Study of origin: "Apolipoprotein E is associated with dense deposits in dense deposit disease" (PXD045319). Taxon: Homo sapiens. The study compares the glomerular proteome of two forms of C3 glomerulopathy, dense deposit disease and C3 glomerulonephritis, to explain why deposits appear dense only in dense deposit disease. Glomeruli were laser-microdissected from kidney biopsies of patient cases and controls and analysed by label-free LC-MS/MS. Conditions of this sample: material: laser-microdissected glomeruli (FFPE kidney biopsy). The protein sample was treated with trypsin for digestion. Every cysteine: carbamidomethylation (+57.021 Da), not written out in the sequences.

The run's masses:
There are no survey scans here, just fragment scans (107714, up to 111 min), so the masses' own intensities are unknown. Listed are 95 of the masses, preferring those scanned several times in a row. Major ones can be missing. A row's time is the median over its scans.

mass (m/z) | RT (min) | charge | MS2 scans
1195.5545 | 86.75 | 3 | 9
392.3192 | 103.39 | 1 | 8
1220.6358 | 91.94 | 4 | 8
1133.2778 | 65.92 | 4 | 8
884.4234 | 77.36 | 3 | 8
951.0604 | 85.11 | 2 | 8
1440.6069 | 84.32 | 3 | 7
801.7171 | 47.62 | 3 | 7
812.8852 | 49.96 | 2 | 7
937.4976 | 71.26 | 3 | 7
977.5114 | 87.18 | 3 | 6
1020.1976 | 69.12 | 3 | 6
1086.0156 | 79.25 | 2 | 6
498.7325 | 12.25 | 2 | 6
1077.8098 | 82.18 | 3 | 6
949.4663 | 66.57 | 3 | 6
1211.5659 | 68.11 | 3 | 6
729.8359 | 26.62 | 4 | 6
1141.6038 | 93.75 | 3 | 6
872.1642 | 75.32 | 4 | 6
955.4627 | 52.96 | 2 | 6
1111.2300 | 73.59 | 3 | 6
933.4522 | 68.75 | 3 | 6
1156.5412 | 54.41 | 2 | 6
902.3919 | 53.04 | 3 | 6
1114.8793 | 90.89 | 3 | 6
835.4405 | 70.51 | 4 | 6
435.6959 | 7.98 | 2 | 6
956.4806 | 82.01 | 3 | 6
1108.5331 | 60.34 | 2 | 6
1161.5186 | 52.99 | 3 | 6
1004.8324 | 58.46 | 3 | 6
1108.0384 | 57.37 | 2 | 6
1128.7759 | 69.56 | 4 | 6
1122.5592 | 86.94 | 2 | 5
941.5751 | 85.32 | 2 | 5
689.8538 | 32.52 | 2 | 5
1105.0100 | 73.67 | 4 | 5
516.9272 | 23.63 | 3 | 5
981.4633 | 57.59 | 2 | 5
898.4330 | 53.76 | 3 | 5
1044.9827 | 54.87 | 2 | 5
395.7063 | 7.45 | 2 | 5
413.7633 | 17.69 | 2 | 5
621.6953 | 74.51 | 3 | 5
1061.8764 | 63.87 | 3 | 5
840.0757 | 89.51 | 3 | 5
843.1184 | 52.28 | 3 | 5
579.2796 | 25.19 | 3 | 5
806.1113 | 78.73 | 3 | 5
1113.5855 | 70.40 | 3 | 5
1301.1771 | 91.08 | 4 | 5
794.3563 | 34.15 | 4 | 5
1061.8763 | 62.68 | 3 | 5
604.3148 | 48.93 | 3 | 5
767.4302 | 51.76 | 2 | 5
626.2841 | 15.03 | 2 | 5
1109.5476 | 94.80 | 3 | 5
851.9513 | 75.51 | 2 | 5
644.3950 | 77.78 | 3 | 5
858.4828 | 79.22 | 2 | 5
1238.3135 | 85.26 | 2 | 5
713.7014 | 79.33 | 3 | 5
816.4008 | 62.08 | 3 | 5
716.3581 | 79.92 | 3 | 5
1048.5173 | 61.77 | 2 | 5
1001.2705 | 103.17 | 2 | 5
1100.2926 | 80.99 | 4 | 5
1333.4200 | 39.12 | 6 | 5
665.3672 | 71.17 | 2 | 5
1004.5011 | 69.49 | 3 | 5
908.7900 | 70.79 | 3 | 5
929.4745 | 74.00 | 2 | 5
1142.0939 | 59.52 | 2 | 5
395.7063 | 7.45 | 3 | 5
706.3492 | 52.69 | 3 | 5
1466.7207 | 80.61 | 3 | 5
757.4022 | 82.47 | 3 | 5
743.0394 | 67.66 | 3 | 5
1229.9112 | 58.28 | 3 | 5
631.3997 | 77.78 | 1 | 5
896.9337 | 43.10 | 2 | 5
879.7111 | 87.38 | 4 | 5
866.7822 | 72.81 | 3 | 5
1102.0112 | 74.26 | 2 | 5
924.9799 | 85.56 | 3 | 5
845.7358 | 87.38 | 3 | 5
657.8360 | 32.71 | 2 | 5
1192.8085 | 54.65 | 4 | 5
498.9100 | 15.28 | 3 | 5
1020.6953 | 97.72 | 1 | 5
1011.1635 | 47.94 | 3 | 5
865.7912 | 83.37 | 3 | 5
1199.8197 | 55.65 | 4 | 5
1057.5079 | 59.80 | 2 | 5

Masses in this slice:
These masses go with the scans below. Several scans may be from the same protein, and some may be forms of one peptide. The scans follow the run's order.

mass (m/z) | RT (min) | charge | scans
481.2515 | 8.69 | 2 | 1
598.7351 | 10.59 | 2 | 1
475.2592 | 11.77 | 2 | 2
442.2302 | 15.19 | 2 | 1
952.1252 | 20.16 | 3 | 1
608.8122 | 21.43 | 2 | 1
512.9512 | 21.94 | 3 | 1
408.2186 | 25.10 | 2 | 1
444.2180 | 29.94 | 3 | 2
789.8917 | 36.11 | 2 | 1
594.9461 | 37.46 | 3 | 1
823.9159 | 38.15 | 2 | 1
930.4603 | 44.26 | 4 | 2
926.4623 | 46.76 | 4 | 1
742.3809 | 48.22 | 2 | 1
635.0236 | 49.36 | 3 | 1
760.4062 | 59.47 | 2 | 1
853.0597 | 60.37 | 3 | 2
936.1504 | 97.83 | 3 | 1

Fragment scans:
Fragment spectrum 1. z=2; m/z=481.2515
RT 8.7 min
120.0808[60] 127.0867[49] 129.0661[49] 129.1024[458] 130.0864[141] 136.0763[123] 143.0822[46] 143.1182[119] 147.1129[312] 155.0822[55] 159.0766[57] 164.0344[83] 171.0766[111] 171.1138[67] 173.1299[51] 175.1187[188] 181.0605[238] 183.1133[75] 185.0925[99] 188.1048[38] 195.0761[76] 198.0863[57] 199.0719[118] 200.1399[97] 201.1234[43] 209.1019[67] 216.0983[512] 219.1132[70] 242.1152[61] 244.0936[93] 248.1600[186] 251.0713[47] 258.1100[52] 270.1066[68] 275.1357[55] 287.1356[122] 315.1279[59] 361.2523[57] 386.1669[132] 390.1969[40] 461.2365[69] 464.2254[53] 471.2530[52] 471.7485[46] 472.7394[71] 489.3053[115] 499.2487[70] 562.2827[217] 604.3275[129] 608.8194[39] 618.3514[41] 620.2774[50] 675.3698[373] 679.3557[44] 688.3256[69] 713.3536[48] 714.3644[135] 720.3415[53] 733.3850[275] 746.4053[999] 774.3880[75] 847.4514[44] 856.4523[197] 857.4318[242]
Annotation: 147.11 [y1], 248.16 [y2], 489.31 [y4], 604.33 [y5], 675.37 [y6], 746.41 [y7], 216.10 [b2], 287.14 [b3], 129.10 [y1-H2O], 130.09 [y1-NH3], 856.45 [y8-H2O], 857.43 [y8-NH3], 198.09 [b2-H2O], 199.07 [b2-NH3], 270.11 [b3-NH3], 188.10 [a2], 472.74 [parent-NH3^2], 143.08 [int AA], 244.09 [int DQ], 258.11 [int AAD], 315.13 [int ADQ], 386.17 [int QAAD]
Peptide: SQAADQITK
Assignment confidence: 99%
From: Succinate--CoA ligase [GDP-forming] subunit beta, mitochondrial (SUCLG2, Q96I99)

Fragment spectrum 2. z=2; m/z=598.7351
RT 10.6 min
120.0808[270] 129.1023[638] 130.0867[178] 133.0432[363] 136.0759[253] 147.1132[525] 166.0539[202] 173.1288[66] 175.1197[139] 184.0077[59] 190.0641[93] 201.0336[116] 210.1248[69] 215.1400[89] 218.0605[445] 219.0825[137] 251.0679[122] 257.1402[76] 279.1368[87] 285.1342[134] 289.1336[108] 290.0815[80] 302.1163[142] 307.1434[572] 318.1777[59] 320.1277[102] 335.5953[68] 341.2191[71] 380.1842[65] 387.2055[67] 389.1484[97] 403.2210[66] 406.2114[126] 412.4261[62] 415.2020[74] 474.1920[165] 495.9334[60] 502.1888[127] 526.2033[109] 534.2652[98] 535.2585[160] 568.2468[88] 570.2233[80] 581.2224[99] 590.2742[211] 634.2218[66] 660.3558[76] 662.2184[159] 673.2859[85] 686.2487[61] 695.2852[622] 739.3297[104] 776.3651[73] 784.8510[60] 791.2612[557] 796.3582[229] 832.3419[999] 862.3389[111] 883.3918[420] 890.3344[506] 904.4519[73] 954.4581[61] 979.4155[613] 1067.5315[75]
Annotation: 147.11 [y1], 307.14 [y2], 406.21 [y3], 535.26 [y4], 695.29 [y5], 832.34 [y6], 979.42 [y7], 570.22 [y8^2], 218.06 [b2], 502.19 [b4], 662.22 [b5], 791.26 [b6], 890.33 [b7], 129.10 [y1-H2O], 130.09 [y1-NH3], 289.13 [y2-H2O], 190.06 [a2], 474.19 [a4], 634.22 [a5], 862.34 [a7], 257.14 [int FH-CO], 285.13 [int FH], 290.08 [int CE], 389.15 [int CEV], 120.08 [imm F], 133.04 [imm C(cam)]
Peptide: GCFHCEVCK
Assignment confidence: 99%
From: Isoform 2 of Nebulette (NEBL, O76041-2)

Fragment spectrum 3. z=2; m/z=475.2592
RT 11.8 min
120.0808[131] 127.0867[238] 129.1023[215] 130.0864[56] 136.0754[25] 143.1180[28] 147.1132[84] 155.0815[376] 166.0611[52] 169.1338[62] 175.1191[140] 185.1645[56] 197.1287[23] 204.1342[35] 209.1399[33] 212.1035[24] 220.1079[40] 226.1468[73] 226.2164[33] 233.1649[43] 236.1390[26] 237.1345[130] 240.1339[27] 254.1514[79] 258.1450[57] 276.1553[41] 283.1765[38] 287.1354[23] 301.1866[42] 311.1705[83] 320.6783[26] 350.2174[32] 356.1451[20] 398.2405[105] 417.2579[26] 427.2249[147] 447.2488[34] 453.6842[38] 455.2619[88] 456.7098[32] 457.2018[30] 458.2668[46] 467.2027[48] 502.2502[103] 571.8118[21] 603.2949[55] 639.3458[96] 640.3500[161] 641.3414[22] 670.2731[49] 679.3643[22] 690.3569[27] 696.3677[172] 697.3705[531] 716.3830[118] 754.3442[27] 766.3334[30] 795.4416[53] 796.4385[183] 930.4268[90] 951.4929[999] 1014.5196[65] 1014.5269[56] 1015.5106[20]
Annotation: 147.11 [y1], 204.13 [y2], 301.19 [y3], 398.24 [y4], 455.26 [y5], 639.35 [y7], 696.37 [y8], 795.44 [y9], 155.08 [b2], 254.15 [b3], 311.17 [b4], 129.10 [y1-H2O], 130.09 [y1-NH3], 283.18 [y3-H2O], 236.14 [b3-H2O], 127.09 [a2]
Peptide: GPVGPSGPPGK
Assignment confidence: 99%
From: Collagen alpha-1(III) chain (COL3A1, P02461)

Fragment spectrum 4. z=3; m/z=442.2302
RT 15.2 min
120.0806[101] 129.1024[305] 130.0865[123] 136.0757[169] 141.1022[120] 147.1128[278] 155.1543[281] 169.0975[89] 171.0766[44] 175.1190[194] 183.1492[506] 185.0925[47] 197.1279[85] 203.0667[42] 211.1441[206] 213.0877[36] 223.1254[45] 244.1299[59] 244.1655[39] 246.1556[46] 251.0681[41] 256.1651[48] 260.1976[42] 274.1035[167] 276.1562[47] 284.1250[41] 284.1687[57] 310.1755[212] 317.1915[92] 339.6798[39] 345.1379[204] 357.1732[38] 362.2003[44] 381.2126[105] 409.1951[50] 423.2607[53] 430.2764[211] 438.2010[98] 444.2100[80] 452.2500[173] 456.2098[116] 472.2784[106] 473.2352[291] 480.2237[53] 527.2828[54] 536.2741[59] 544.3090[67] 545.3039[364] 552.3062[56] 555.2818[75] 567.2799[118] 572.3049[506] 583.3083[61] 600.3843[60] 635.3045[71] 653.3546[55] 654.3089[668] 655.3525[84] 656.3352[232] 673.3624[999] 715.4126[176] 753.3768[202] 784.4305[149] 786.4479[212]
Annotation: 147.11 [y1], 310.18 [y2], 381.21 [y3], 452.25 [y4], 567.28 [y5], 654.31 [y6], 753.38 [y7], 244.13 [b2], 473.24 [b4], 572.30 [b5], 129.10 [y1-H2O], 130.09 [y1-NH3], 456.21 [b4-NH3], 555.28 [b5-NH3], 544.31 [a5], 274.10 [int SDA], 345.14 [int N[+0.9840]TQ], 444.21 [int N[+0.9840]TQV], 136.08 [imm Y]
Peptide: KN[+0.9840]TQVVSDAAYK
Assignment confidence: 98%
From: Isoform 2 of Nebulette (NEBL, O76041-2) (or a close relative)

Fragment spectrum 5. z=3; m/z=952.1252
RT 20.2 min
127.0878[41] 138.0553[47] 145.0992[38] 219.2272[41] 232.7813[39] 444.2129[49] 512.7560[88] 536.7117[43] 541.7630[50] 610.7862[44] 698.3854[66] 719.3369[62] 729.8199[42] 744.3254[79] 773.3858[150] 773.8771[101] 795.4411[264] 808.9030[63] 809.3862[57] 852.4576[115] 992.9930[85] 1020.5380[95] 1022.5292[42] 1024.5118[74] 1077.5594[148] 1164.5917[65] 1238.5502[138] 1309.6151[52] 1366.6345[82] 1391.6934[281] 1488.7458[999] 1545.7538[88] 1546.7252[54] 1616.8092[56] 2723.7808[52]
Annotation: 698.39 [y7], 795.44 [y8], 852.46 [y9], 1020.54 [y11], 1077.56 [y12], 1164.59 [y13], 1391.69 [y16], 1488.75 [y17], 1545.75 [y18], 773.39 [y18^2], 1616.81 [y19], 808.90 [y19^2], 1238.55 [b14], 1309.62 [b15], 1366.63 [b16], 610.79 [b14-H2O^2]
Peptide: GAP[+15.9949]GEKGEGGP[+15.9949]P[+15.9949]GVAGPP[+15.9949]GGSGPAGPP[+15.9949]GPQGVK
Assignment confidence: 30%
From: Collagen alpha-1(III) chain (COL3A1, P02461), if the peptide is right

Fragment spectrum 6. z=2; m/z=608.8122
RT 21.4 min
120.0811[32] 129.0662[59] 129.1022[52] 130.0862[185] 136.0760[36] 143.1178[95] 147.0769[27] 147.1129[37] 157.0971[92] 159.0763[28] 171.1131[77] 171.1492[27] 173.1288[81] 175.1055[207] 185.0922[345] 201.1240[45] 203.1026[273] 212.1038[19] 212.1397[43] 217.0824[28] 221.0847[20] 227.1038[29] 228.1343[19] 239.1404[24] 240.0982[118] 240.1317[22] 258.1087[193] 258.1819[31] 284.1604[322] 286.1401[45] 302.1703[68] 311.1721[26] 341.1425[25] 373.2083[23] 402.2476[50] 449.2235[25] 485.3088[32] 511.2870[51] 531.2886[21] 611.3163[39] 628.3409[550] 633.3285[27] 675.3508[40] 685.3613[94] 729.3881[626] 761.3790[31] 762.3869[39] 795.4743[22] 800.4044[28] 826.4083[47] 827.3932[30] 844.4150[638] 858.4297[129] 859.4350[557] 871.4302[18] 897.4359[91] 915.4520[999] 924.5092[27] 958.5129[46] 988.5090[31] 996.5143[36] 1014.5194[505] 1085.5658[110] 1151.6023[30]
Annotation: 402.25 [y3], 531.29 [y4], 628.34 [y5], 729.39 [y6], 844.42 [y7], 915.45 [y8], 1014.52 [y9], 203.10 [b2], 302.17 [b3], 373.21 [b4], 611.32 [y5-NH3], 826.41 [y7-H2O], 827.39 [y7-NH3], 897.44 [y8-H2O], 449.22 [y8-H2O^2], 996.51 [y9-H2O], 185.09 [b2-H2O], 284.16 [b3-H2O], 175.11 [a2], 143.12 [int VA-CO], 171.11 [int VA], 173.13 [int TV-CO], 201.12 [int TV], 217.08 [int DT], 227.10 [int PE], 228.13 [int NL], 286.14 [int VAD], 341.14 [int PEN]
Peptide: TTVADTPENLR
Assignment confidence: 99%
From: Isoform 2 of Nebulette (NEBL, O76041-2)

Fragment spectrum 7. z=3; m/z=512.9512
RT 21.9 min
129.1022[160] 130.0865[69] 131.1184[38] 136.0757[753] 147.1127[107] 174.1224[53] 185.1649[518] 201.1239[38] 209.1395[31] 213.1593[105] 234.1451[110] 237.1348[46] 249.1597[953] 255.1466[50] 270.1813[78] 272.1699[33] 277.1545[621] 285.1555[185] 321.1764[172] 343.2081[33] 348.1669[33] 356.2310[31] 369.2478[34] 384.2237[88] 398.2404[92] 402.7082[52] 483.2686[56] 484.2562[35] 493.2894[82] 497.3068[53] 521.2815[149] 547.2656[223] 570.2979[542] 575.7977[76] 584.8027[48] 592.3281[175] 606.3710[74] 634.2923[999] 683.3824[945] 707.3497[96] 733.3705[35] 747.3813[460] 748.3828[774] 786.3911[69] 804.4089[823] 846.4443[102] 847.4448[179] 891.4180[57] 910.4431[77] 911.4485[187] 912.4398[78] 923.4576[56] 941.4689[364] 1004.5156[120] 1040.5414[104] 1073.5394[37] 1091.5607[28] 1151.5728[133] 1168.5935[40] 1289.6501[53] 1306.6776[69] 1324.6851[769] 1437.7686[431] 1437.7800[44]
Annotation: 147.11 [y1], 234.15 [y2], 321.18 [y3], 592.33 [y6], 707.35 [y7], 804.41 [y8], 402.71 [y8^2], 941.47 [y9], 1040.54 [y10], 1168.59 [y11], 584.80 [y11^2], 1324.69 [y12], 1437.77 [y13], 213.16 [b2], 369.25 [b3], 497.31 [b4], 249.16 [b4^2], 129.10 [y1-H2O], 130.09 [y1-NH3], 786.39 [y8-H2O], 923.46 [y9-H2O], 1151.57 [y11-NH3], 575.80 [y11-H2O^2], 1306.68 [y12-H2O], 185.16 [a2], 201.12 [int IS], 209.14 [int VH-CO], 237.13 [int VH], 270.18 [int LK[+27.9949]], 285.16 [int K[+27.9949]Q], 384.22 [int K[+27.9949]QV], 398.24 [int LK[+27.9949]Q], 521.28 [int K[+27.9949]QVH]
Peptide: VLK[+27.9949]QVHPDTGISSK
Assignment confidence: 90%
From: Histone H2B type 1-H (H2BC9, Q93079) (or a close relative)

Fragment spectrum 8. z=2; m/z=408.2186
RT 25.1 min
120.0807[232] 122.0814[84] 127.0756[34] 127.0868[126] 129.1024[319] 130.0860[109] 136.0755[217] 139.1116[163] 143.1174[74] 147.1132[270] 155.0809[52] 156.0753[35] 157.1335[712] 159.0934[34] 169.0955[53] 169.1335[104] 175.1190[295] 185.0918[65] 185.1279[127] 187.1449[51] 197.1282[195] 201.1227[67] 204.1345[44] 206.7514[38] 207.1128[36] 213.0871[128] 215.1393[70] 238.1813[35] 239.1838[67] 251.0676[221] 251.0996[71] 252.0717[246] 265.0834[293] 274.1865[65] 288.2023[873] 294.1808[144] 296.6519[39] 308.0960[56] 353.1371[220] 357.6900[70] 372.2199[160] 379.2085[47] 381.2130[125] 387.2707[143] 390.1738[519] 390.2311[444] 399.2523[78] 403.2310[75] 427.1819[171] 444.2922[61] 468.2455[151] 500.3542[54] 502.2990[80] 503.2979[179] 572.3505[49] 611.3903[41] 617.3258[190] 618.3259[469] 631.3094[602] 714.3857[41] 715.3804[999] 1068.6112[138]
Annotation: 147.11 [y1], 294.18 [y2], 381.21 [y3], 468.25 [y4], 631.31 [y5], 185.13 [b2], 129.10 [y1-H2O], 130.09 [y1-NH3], 157.13 [a2], 120.08 [imm F], 136.08 [imm Y]
Peptide: AIYSSFK
Assignment confidence: 98%
From: Kin of IRRE-like protein 1 (KIRREL1, Q96J84)

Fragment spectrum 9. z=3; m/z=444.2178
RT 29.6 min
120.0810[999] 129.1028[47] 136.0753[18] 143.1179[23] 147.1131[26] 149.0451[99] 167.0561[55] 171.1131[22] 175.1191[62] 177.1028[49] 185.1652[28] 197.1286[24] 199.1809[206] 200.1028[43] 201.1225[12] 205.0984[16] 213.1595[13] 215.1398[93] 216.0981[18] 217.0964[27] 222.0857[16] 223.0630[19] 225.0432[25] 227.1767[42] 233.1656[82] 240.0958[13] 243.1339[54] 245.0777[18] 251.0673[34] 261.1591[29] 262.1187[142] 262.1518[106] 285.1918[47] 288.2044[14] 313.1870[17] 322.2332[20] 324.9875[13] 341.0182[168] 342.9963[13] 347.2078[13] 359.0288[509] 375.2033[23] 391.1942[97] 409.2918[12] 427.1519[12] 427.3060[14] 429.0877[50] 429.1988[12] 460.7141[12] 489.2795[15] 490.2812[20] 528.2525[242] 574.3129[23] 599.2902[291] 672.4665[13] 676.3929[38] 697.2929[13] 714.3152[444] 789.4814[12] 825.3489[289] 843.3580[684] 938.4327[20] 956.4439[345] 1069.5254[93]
Annotation: 175.12 [y1], 262.15 [y2], 391.19 [y3], 528.25 [y4], 599.29 [y5], 714.32 [y6], 843.36 [y7], 956.44 [y8], 1069.53 [y9], 262.12 [b3], 375.20 [b4], 697.29 [y6-NH3], 825.35 [y7-H2O], 938.43 [y8-H2O], 347.21 [a4], 177.10 [int GF-CO], 199.18 [int LI-CO], 205.10 [int GF], 215.14 [int IE-CO], 227.18 [int LI], 233.17 [int FL-CO], 243.13 [int IE], 245.08 [int ED], 261.16 [int FL], 429.20 [int IEDA], 120.08 [imm F]
Peptide: GGFLIEDAHESR
Assignment confidence: 99%
From: Kin of IRRE-like protein 1 (KIRREL1, Q96J84)

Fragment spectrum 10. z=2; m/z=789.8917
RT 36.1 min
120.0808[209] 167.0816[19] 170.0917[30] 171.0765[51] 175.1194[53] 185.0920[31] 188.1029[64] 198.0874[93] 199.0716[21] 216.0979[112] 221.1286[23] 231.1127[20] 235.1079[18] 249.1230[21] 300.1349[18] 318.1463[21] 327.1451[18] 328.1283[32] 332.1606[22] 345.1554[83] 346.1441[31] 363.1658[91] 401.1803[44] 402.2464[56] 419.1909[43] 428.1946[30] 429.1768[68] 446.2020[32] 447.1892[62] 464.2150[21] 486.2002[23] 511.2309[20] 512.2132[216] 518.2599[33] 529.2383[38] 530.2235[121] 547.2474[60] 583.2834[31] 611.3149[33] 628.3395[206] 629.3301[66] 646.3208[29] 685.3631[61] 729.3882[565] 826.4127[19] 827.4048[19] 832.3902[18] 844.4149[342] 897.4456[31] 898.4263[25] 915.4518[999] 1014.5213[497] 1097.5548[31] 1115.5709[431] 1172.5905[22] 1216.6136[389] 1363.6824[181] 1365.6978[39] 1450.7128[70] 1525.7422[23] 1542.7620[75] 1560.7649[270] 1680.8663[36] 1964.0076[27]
Compared with scan 6, this peptide measures about 362.16 Da heavier. Shared peaks include that scan's y3, y5, y6, y7, y8 and y9.
Annotation: 175.12 [y1], 402.25 [y3], 628.34 [y5], 729.39 [y6], 844.41 [y7], 915.45 [y8], 1014.52 [y9], 1115.57 [y10], 1216.61 [y11], 1363.68 [y12], 1450.71 [y13], 216.10 [b2], 363.17 [b3], 464.22 [b4], 611.31 [y5-NH3], 897.45 [y8-H2O], 898.43 [y8-NH3], 1097.55 [y10-H2O], 198.09 [b2-H2O], 199.07 [b2-NH3], 345.16 [b3-H2O], 446.20 [b4-H2O], 447.19 [b4-NH3], 547.25 [b5-H2O], 646.32 [b6-H2O], 832.39 [b8-H2O], 188.10 [a2], 221.13 [int FT-CO], 231.11 [int FT-H2O], 235.11 [int SF], 249.12 [int FT], 120.08 [imm F]
Peptide: QSFTTVADTPENLR
Assignment confidence: 99%
From: Isoform 2 of Nebulette (NEBL, O76041-2)

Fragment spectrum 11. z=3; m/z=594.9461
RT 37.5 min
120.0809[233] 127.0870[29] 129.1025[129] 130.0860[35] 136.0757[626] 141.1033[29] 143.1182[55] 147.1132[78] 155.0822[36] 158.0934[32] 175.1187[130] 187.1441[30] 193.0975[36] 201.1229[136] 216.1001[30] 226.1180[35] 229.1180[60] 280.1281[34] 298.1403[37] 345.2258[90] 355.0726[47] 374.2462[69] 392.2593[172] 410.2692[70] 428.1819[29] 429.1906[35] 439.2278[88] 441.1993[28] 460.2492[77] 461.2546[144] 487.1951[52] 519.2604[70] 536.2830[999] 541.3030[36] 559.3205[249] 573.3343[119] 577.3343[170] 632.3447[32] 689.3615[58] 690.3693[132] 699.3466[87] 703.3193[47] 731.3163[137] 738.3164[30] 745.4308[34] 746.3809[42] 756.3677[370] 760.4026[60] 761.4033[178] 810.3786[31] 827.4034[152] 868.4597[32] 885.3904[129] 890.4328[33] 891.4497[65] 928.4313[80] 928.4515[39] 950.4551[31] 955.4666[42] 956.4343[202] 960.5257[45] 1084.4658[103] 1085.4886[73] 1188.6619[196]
Annotation: 175.12 [y1], 439.23 [y3], 536.28 [y4], 699.35 [y5], 756.37 [y6], 827.40 [y7], 955.47 [y9], 487.20 [b4], 731.32 [b6], 885.39 [b8], 956.43 [b9], 158.09 [y1-NH3], 519.26 [y4-NH3], 810.38 [y7-NH3], 703.32 [a6], 928.43 [a9], 127.09 [int PG-CO], 155.08 [int PG], 226.12 [int PGA], 120.08 [imm F], 136.08 [imm Y]
Peptide: FN[+0.9840]SHPFPGAAGYPTYR
Assignment confidence: 95%
From: Kin of IRRE-like protein 1 (KIRREL1, Q96J84)

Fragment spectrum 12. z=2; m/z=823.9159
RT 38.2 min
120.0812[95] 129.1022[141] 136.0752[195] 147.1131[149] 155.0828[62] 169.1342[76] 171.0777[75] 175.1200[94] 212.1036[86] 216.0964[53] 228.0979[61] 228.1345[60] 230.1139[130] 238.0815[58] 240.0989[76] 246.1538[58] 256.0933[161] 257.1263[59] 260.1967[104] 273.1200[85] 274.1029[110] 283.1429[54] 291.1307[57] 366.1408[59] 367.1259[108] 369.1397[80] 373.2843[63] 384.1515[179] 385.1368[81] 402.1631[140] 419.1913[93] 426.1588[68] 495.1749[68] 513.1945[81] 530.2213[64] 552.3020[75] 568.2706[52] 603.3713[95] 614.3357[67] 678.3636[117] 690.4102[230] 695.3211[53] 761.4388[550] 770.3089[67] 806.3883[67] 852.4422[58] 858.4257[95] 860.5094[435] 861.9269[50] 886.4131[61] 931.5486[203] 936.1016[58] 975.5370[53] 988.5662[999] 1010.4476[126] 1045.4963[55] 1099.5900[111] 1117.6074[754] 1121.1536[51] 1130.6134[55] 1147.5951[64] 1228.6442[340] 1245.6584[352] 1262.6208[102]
Annotation: 147.11 [y1], 260.20 [y2], 373.28 [y3], 603.37 [y5], 690.41 [y6], 761.44 [y7], 860.51 [y8], 931.55 [y9], 988.57 [y10], 1117.61 [y11], 1245.66 [y12], 274.10 [b3], 402.16 [b4], 530.22 [b5], 129.10 [y1-H2O], 1099.59 [y11-H2O], 1228.64 [y12-NH3], 614.34 [y12-H2O^2], 678.36 [y13-H2O^2], 256.09 [b3-H2O], 384.15 [b4-H2O], 385.14 [b4-NH3], 513.19 [b5-NH3], 212.10 [int TQ-H2O], 228.13 [int GAV], 230.11 [int TQ], 257.13 [int QQ]
Peptide: DGTQQEGAVASTELLK
Assignment confidence: 99%
From: Kin of IRRE-like protein 1 (KIRREL1, Q96J84)

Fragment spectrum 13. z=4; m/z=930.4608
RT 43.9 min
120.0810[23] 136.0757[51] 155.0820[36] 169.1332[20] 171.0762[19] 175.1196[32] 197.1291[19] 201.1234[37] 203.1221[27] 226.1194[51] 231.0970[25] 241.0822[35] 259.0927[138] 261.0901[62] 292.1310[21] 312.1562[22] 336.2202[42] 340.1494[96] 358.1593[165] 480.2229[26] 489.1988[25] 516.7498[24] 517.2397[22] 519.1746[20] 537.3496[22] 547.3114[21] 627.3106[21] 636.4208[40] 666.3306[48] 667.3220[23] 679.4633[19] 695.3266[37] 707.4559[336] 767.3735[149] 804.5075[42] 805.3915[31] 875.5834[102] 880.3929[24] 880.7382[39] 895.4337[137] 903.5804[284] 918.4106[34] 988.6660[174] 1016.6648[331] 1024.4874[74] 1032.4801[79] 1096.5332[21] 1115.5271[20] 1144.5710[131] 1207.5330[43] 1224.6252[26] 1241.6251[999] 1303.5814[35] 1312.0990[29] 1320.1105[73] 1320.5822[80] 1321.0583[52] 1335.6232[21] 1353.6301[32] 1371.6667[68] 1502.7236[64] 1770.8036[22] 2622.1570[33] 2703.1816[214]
Annotation: 175.12 [y1], 480.22 [y4], 666.33 [y6], 767.37 [y7], 895.43 [y8], 1032.48 [y9], 516.75 [y9^2], 1303.58 [y23^2], 2703.18 [y24], 537.35 [b5], 636.42 [b6], 707.46 [b7], 804.51 [b8], 903.58 [b9], 1016.66 [b10], 1115.53 [y10-CH4SO], 1335.62 [y12-CH4SO], 679.46 [a7], 875.58 [a9], 988.67 [a10], 226.12 [int PGA], 292.13 [int GAY], 517.24 [int PGAYQ], 136.08 [imm Y]
Peptide: RPGIIVAPVLPGAYQQSHSQGYGYM[+15.9949]HQTSVSSMR
Assignment confidence: 90%
From: Isoform 2 of Nebulette (NEBL, O76041-2)
Apparently also in the isolation window: EEVMEPPLEEESLEAK (2+, m/z 929.93): 259.09 [b2], 358.16 [b3], 547.31 [y5], 805.39 [y7], 1144.57 [y10], 1241.63 [y11]

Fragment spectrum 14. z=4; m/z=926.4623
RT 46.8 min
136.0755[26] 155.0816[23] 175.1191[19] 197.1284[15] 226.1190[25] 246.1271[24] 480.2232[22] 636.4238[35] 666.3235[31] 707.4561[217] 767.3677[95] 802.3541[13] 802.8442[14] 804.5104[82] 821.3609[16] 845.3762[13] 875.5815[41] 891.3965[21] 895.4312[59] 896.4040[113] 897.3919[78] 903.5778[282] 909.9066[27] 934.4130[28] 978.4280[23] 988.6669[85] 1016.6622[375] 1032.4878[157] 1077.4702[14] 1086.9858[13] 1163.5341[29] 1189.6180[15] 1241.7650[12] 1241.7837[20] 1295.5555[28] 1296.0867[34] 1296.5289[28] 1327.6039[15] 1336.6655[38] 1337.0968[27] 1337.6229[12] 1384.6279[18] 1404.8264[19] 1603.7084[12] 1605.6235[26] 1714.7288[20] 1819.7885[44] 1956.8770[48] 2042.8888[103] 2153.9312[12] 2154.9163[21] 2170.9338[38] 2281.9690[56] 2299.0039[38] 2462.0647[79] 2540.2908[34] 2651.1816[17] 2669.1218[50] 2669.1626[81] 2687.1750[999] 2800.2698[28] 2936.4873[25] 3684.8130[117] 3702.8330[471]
Relative to scan 13, the neutral mass is about 15.99 Da lighter. Shared peaks include that scan's b9, b10, y1, y4, y6, y7, y8 and y9. Moved by the same mass, divided by the ion's charge: that scan's y23^2 to 1295.56, y24 to 2687.18.
Annotation: 175.12 [y1], 480.22 [y4], 666.32 [y6], 767.37 [y7], 895.43 [y8], 1032.49 [y9], 1163.53 [y10], 1603.71 [y14], 802.35 [y14^2], 909.91 [y16^2], 978.43 [y17^2], 2042.89 [y18], 2170.93 [y19], 2299.00 [y20], 2462.06 [y21], 821.36 [y21^3], 1295.56 [y23^2], 2687.18 [y24], 896.40 [y24^3], 2800.27 [y25], 636.42 [b6], 707.46 [b7], 804.51 [b8], 903.58 [b9], 1016.66 [b10], 1241.77 [b13], 1404.83 [b14], 2540.29 [b24], 2936.49 [b27], 1714.73 [y15-NH3], 2153.93 [y19-NH3], 1077.47 [y19-NH3^2], 2281.97 [y20-NH3], 2669.16 [y24-H2O], 875.58 [a9], 988.67 [a10], 3702.83 [parent], 155.08 [int PG], 197.13 [int PV], 226.12 [int PGA], 136.08 [imm Y]
Peptide: RPGIIVAPVLPGAYQQSHSQGYGYMHQTSVSSMR
Assignment confidence: 99%
From: Isoform 2 of Nebulette (NEBL, O76041-2)

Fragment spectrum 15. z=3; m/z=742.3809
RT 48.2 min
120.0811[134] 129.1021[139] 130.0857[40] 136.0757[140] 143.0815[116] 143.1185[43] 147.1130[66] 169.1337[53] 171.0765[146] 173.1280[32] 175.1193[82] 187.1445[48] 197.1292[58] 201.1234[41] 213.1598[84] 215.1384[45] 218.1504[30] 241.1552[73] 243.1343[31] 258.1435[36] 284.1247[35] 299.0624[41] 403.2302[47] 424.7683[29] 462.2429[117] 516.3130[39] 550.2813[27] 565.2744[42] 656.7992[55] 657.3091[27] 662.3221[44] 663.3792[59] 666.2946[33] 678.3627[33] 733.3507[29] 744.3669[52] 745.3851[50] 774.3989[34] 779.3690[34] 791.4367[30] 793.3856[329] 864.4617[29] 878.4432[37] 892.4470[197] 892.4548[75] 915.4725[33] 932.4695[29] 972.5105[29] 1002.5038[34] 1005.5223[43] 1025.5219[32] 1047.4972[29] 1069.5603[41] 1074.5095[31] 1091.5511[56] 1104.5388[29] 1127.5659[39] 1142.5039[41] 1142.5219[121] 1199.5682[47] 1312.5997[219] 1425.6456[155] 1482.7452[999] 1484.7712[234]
Annotation: 147.11 [y1], 218.15 [y2], 403.23 [y4], 516.31 [y5], 663.38 [y6], 791.44 [y7], 1091.55 [y10], 565.27 [b5], 678.36 [b6], 793.39 [b7], 892.45 [b8], 129.10 [y1-H2O], 130.09 [y1-NH3], 201.12 [y2-NH3], 143.12 [a2], 864.46 [a8], 120.08 [imm F]
Peptide: LGE[+14.0157]HNIDVLEGNEQFINAAK
Assignment confidence: 80%
From: Trypsin (P00761, Sus scrofa), a common contaminant, if the peptide is right

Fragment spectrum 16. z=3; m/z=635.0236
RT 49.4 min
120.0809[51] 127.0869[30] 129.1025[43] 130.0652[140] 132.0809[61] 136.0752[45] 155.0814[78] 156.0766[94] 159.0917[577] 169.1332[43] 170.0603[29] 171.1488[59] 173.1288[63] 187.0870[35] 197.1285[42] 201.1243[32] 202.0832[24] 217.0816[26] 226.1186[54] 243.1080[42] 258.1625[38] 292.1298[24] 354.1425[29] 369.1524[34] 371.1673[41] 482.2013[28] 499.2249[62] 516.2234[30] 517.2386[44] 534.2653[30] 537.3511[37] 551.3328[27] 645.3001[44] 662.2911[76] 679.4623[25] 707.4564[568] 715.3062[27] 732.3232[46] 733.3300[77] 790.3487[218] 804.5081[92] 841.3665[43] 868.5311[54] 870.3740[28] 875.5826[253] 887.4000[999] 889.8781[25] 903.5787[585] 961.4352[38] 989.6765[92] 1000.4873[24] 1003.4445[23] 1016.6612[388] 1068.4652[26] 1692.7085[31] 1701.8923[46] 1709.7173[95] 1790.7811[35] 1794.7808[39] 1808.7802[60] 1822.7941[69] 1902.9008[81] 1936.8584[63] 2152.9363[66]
Compared with scan 14, the neutral mass is about 1799.77 Da lighter. Recurring here: that scan's b7, b8, b9 and b10. Moved by the same mass: scan 14's y19 to 371.17 (y3 here), y20 to 499.22 (y4 here), y21 to 662.29 (y5 here), y24 to 887.40 (y8 here), y25 to 1000.49 (y9 here).
Annotation: 156.08 [y1], 243.11 [y2], 371.17 [y3], 499.22 [y4], 662.29 [y5], 733.33 [y6], 790.35 [y7], 887.40 [y8], 1000.49 [y9], 537.35 [b5], 707.46 [b7], 804.51 [b8], 903.58 [b9], 1016.66 [b10], 354.14 [y3-NH3], 482.20 [y4-NH3], 870.37 [y8-NH3], 679.46 [a7], 875.58 [a9], 127.09 [int PG-CO], 155.08 [int PG], 169.13 [int PV-CO], 197.13 [int PV], 226.12 [int PGA], 292.13 [int YQ], 517.24 [int PGAYQ], 645.30 [int PGAYQQ], 136.08 [imm Y]
Peptide: RPGIIVAPVLPGAYQQSH
Assignment confidence: 99%
From: Isoform 2 of Nebulette (NEBL, O76041-2)

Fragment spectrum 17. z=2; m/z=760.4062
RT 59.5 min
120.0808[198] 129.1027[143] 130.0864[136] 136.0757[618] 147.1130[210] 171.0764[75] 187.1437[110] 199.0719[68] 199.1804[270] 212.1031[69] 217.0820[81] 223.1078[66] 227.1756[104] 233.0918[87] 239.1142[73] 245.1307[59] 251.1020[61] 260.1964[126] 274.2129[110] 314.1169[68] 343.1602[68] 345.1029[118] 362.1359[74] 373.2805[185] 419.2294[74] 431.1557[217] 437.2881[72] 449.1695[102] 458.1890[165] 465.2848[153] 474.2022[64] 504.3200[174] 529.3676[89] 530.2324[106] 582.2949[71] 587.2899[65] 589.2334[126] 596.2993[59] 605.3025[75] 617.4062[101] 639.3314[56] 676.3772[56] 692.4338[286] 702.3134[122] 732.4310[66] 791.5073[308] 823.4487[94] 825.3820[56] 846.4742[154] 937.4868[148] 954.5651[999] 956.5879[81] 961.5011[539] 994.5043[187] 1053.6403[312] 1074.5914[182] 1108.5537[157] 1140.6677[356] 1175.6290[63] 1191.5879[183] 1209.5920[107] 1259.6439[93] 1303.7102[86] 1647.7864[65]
Annotation: 147.11 [y1], 260.20 [y2], 529.37 [y4], 692.43 [y5], 791.51 [y6], 954.57 [y7], 1053.64 [y8], 1140.67 [y9], 217.08 [b2], 129.10 [y1-H2O], 130.09 [y1-NH3], 199.07 [b2-H2O], 362.14 [b3-H2O], 449.17 [b4-H2O], 136.08 [imm Y]
Peptide: ESYSVYVYK[+42.0106]VLK
Assignment confidence: 90%
From: Histone H2B type 1-H (H2BC9, Q93079) (or a close relative)

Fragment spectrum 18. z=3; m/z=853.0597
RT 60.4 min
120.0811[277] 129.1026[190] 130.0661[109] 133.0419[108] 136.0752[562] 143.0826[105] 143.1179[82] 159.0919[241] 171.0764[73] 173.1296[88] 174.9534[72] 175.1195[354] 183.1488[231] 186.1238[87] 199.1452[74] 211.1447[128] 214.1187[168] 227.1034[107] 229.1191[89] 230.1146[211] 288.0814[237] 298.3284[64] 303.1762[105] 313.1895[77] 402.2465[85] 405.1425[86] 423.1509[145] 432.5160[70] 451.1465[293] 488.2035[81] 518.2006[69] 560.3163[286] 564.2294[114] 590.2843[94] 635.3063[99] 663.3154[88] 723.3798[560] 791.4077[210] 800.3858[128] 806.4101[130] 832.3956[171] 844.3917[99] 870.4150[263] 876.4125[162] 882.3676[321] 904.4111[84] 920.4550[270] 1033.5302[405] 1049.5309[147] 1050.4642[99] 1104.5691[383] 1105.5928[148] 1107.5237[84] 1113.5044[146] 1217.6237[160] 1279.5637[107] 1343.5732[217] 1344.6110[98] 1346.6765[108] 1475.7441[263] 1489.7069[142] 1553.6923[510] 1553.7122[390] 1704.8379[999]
Annotation: 175.12 [y1], 303.18 [y2], 402.25 [y3], 560.32 [y5], 723.38 [y6], 870.42 [y7], 1113.50 [y9], 1343.57 [y11], 1553.71 [y13], 288.08 [b3], 451.15 [b4], 564.23 [b5], 876.41 [b8], 1279.56 [y11-CH4SO], 1489.71 [y13-CH4SO], 423.15 [a4], 313.19 [int VNV], 136.08 [imm Y], 159.09 [imm W]
Peptide: DGDYIVNVQPIDDGWM[+15.9949]YGTVQR
Assignment confidence: 99%
From: Isoform 2 of Nebulette (NEBL, O76041-2) (or a close relative)

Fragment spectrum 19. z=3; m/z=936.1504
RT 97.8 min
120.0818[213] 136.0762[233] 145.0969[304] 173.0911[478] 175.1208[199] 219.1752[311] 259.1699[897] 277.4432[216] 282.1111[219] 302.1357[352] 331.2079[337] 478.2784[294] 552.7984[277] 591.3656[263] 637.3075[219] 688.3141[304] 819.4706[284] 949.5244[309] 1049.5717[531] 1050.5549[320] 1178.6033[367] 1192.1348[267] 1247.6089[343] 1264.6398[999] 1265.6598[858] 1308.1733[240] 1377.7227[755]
Annotation: 175.12 [y1], 331.21 [y3], 478.28 [y4], 591.37 [y5], 819.47 [y7], 1049.57 [y9], 1264.64 [y11], 1377.72 [y12], 173.09 [b2], 302.14 [b3], 1247.61 [y11-NH3], 145.10 [a2], 120.08 [imm F]
Peptide: TAELSDSVGEILDVISQTEEVLFGVR
Assignment confidence: 90%
From: Dendrin (DDN, O94850)

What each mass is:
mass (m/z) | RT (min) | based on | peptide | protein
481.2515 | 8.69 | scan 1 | SQAADQITK | SUCLG2
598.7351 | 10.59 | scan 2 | GCFHCEVCK | NEBL
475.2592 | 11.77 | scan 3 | GPVGPSGPPGK | COL3A1
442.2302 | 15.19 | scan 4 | KN[+0.9840]TQVVSDAAYK | NEBL (or a close relative)
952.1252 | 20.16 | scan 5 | GAP[+15.9949]GEKGEGGP[+15.9949]P[+15.9949]GVAGPP[+15.9949]GGSGPAGPP[+15.9949]GPQGVK (only a guess) | COL3A1, if the peptide is right
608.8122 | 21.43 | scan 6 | TTVADTPENLR | NEBL
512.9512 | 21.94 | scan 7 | VLK[+27.9949]QVHPDTGISSK | H2BC9 (or a close relative)
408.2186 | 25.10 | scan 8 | AIYSSFK | KIRREL1
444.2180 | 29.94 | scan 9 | GGFLIEDAHESR | KIRREL1
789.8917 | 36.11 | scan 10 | QSFTTVADTPENLR | NEBL
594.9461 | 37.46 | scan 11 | FN[+0.9840]SHPFPGAAGYPTYR | KIRREL1
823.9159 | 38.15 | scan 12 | DGTQQEGAVASTELLK | KIRREL1
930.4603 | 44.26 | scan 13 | RPGIIVAPVLPGAYQQSHSQGYGYM[+15.9949]HQTSVSSMR | NEBL
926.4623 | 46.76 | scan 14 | RPGIIVAPVLPGAYQQSHSQGYGYMHQTSVSSMR | NEBL
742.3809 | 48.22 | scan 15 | LGE[+14.0157]HNIDVLEGNEQFINAAK (uncertain) | Trypsin (P00761) of Sus scrofa, a contaminant, if the peptide is right
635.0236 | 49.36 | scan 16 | RPGIIVAPVLPGAYQQSH | NEBL
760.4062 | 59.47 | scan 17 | ESYSVYVYK[+42.0106]VLK | H2BC9 (or a close relative)
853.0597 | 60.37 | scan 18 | DGDYIVNVQPIDDGWM[+15.9949]YGTVQR | NEBL (or a close relative)
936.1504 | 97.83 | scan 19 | TAELSDSVGEILDVISQTEEVLFGVR | DDN

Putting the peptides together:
- Scans 2, 4, 6, 10, 13, 14, 16 and 18: 7 peptides of Isoform 2 of Nebulette (NEBL, O76041-2). These scans cover residues 28-36, 60-73, 148-159, 171-204 and 233-254 of its 270 residues. 2 of the peptides could also come from a close relative.
- Scans 7 and 17: 2 peptides of Histone H2B type 1-H (H2BC9, Q93079). These scans cover residues 36-58 of its 126 residues. Each could also come from a close relative.
- Scans 8, 9, 11 and 12: 4 peptides of Kin of IRRE-like protein 1 (KIRREL1, Q96J84). These scans cover residues 159-174, 260-271, 570-576 and 690-705 of its 757 residues.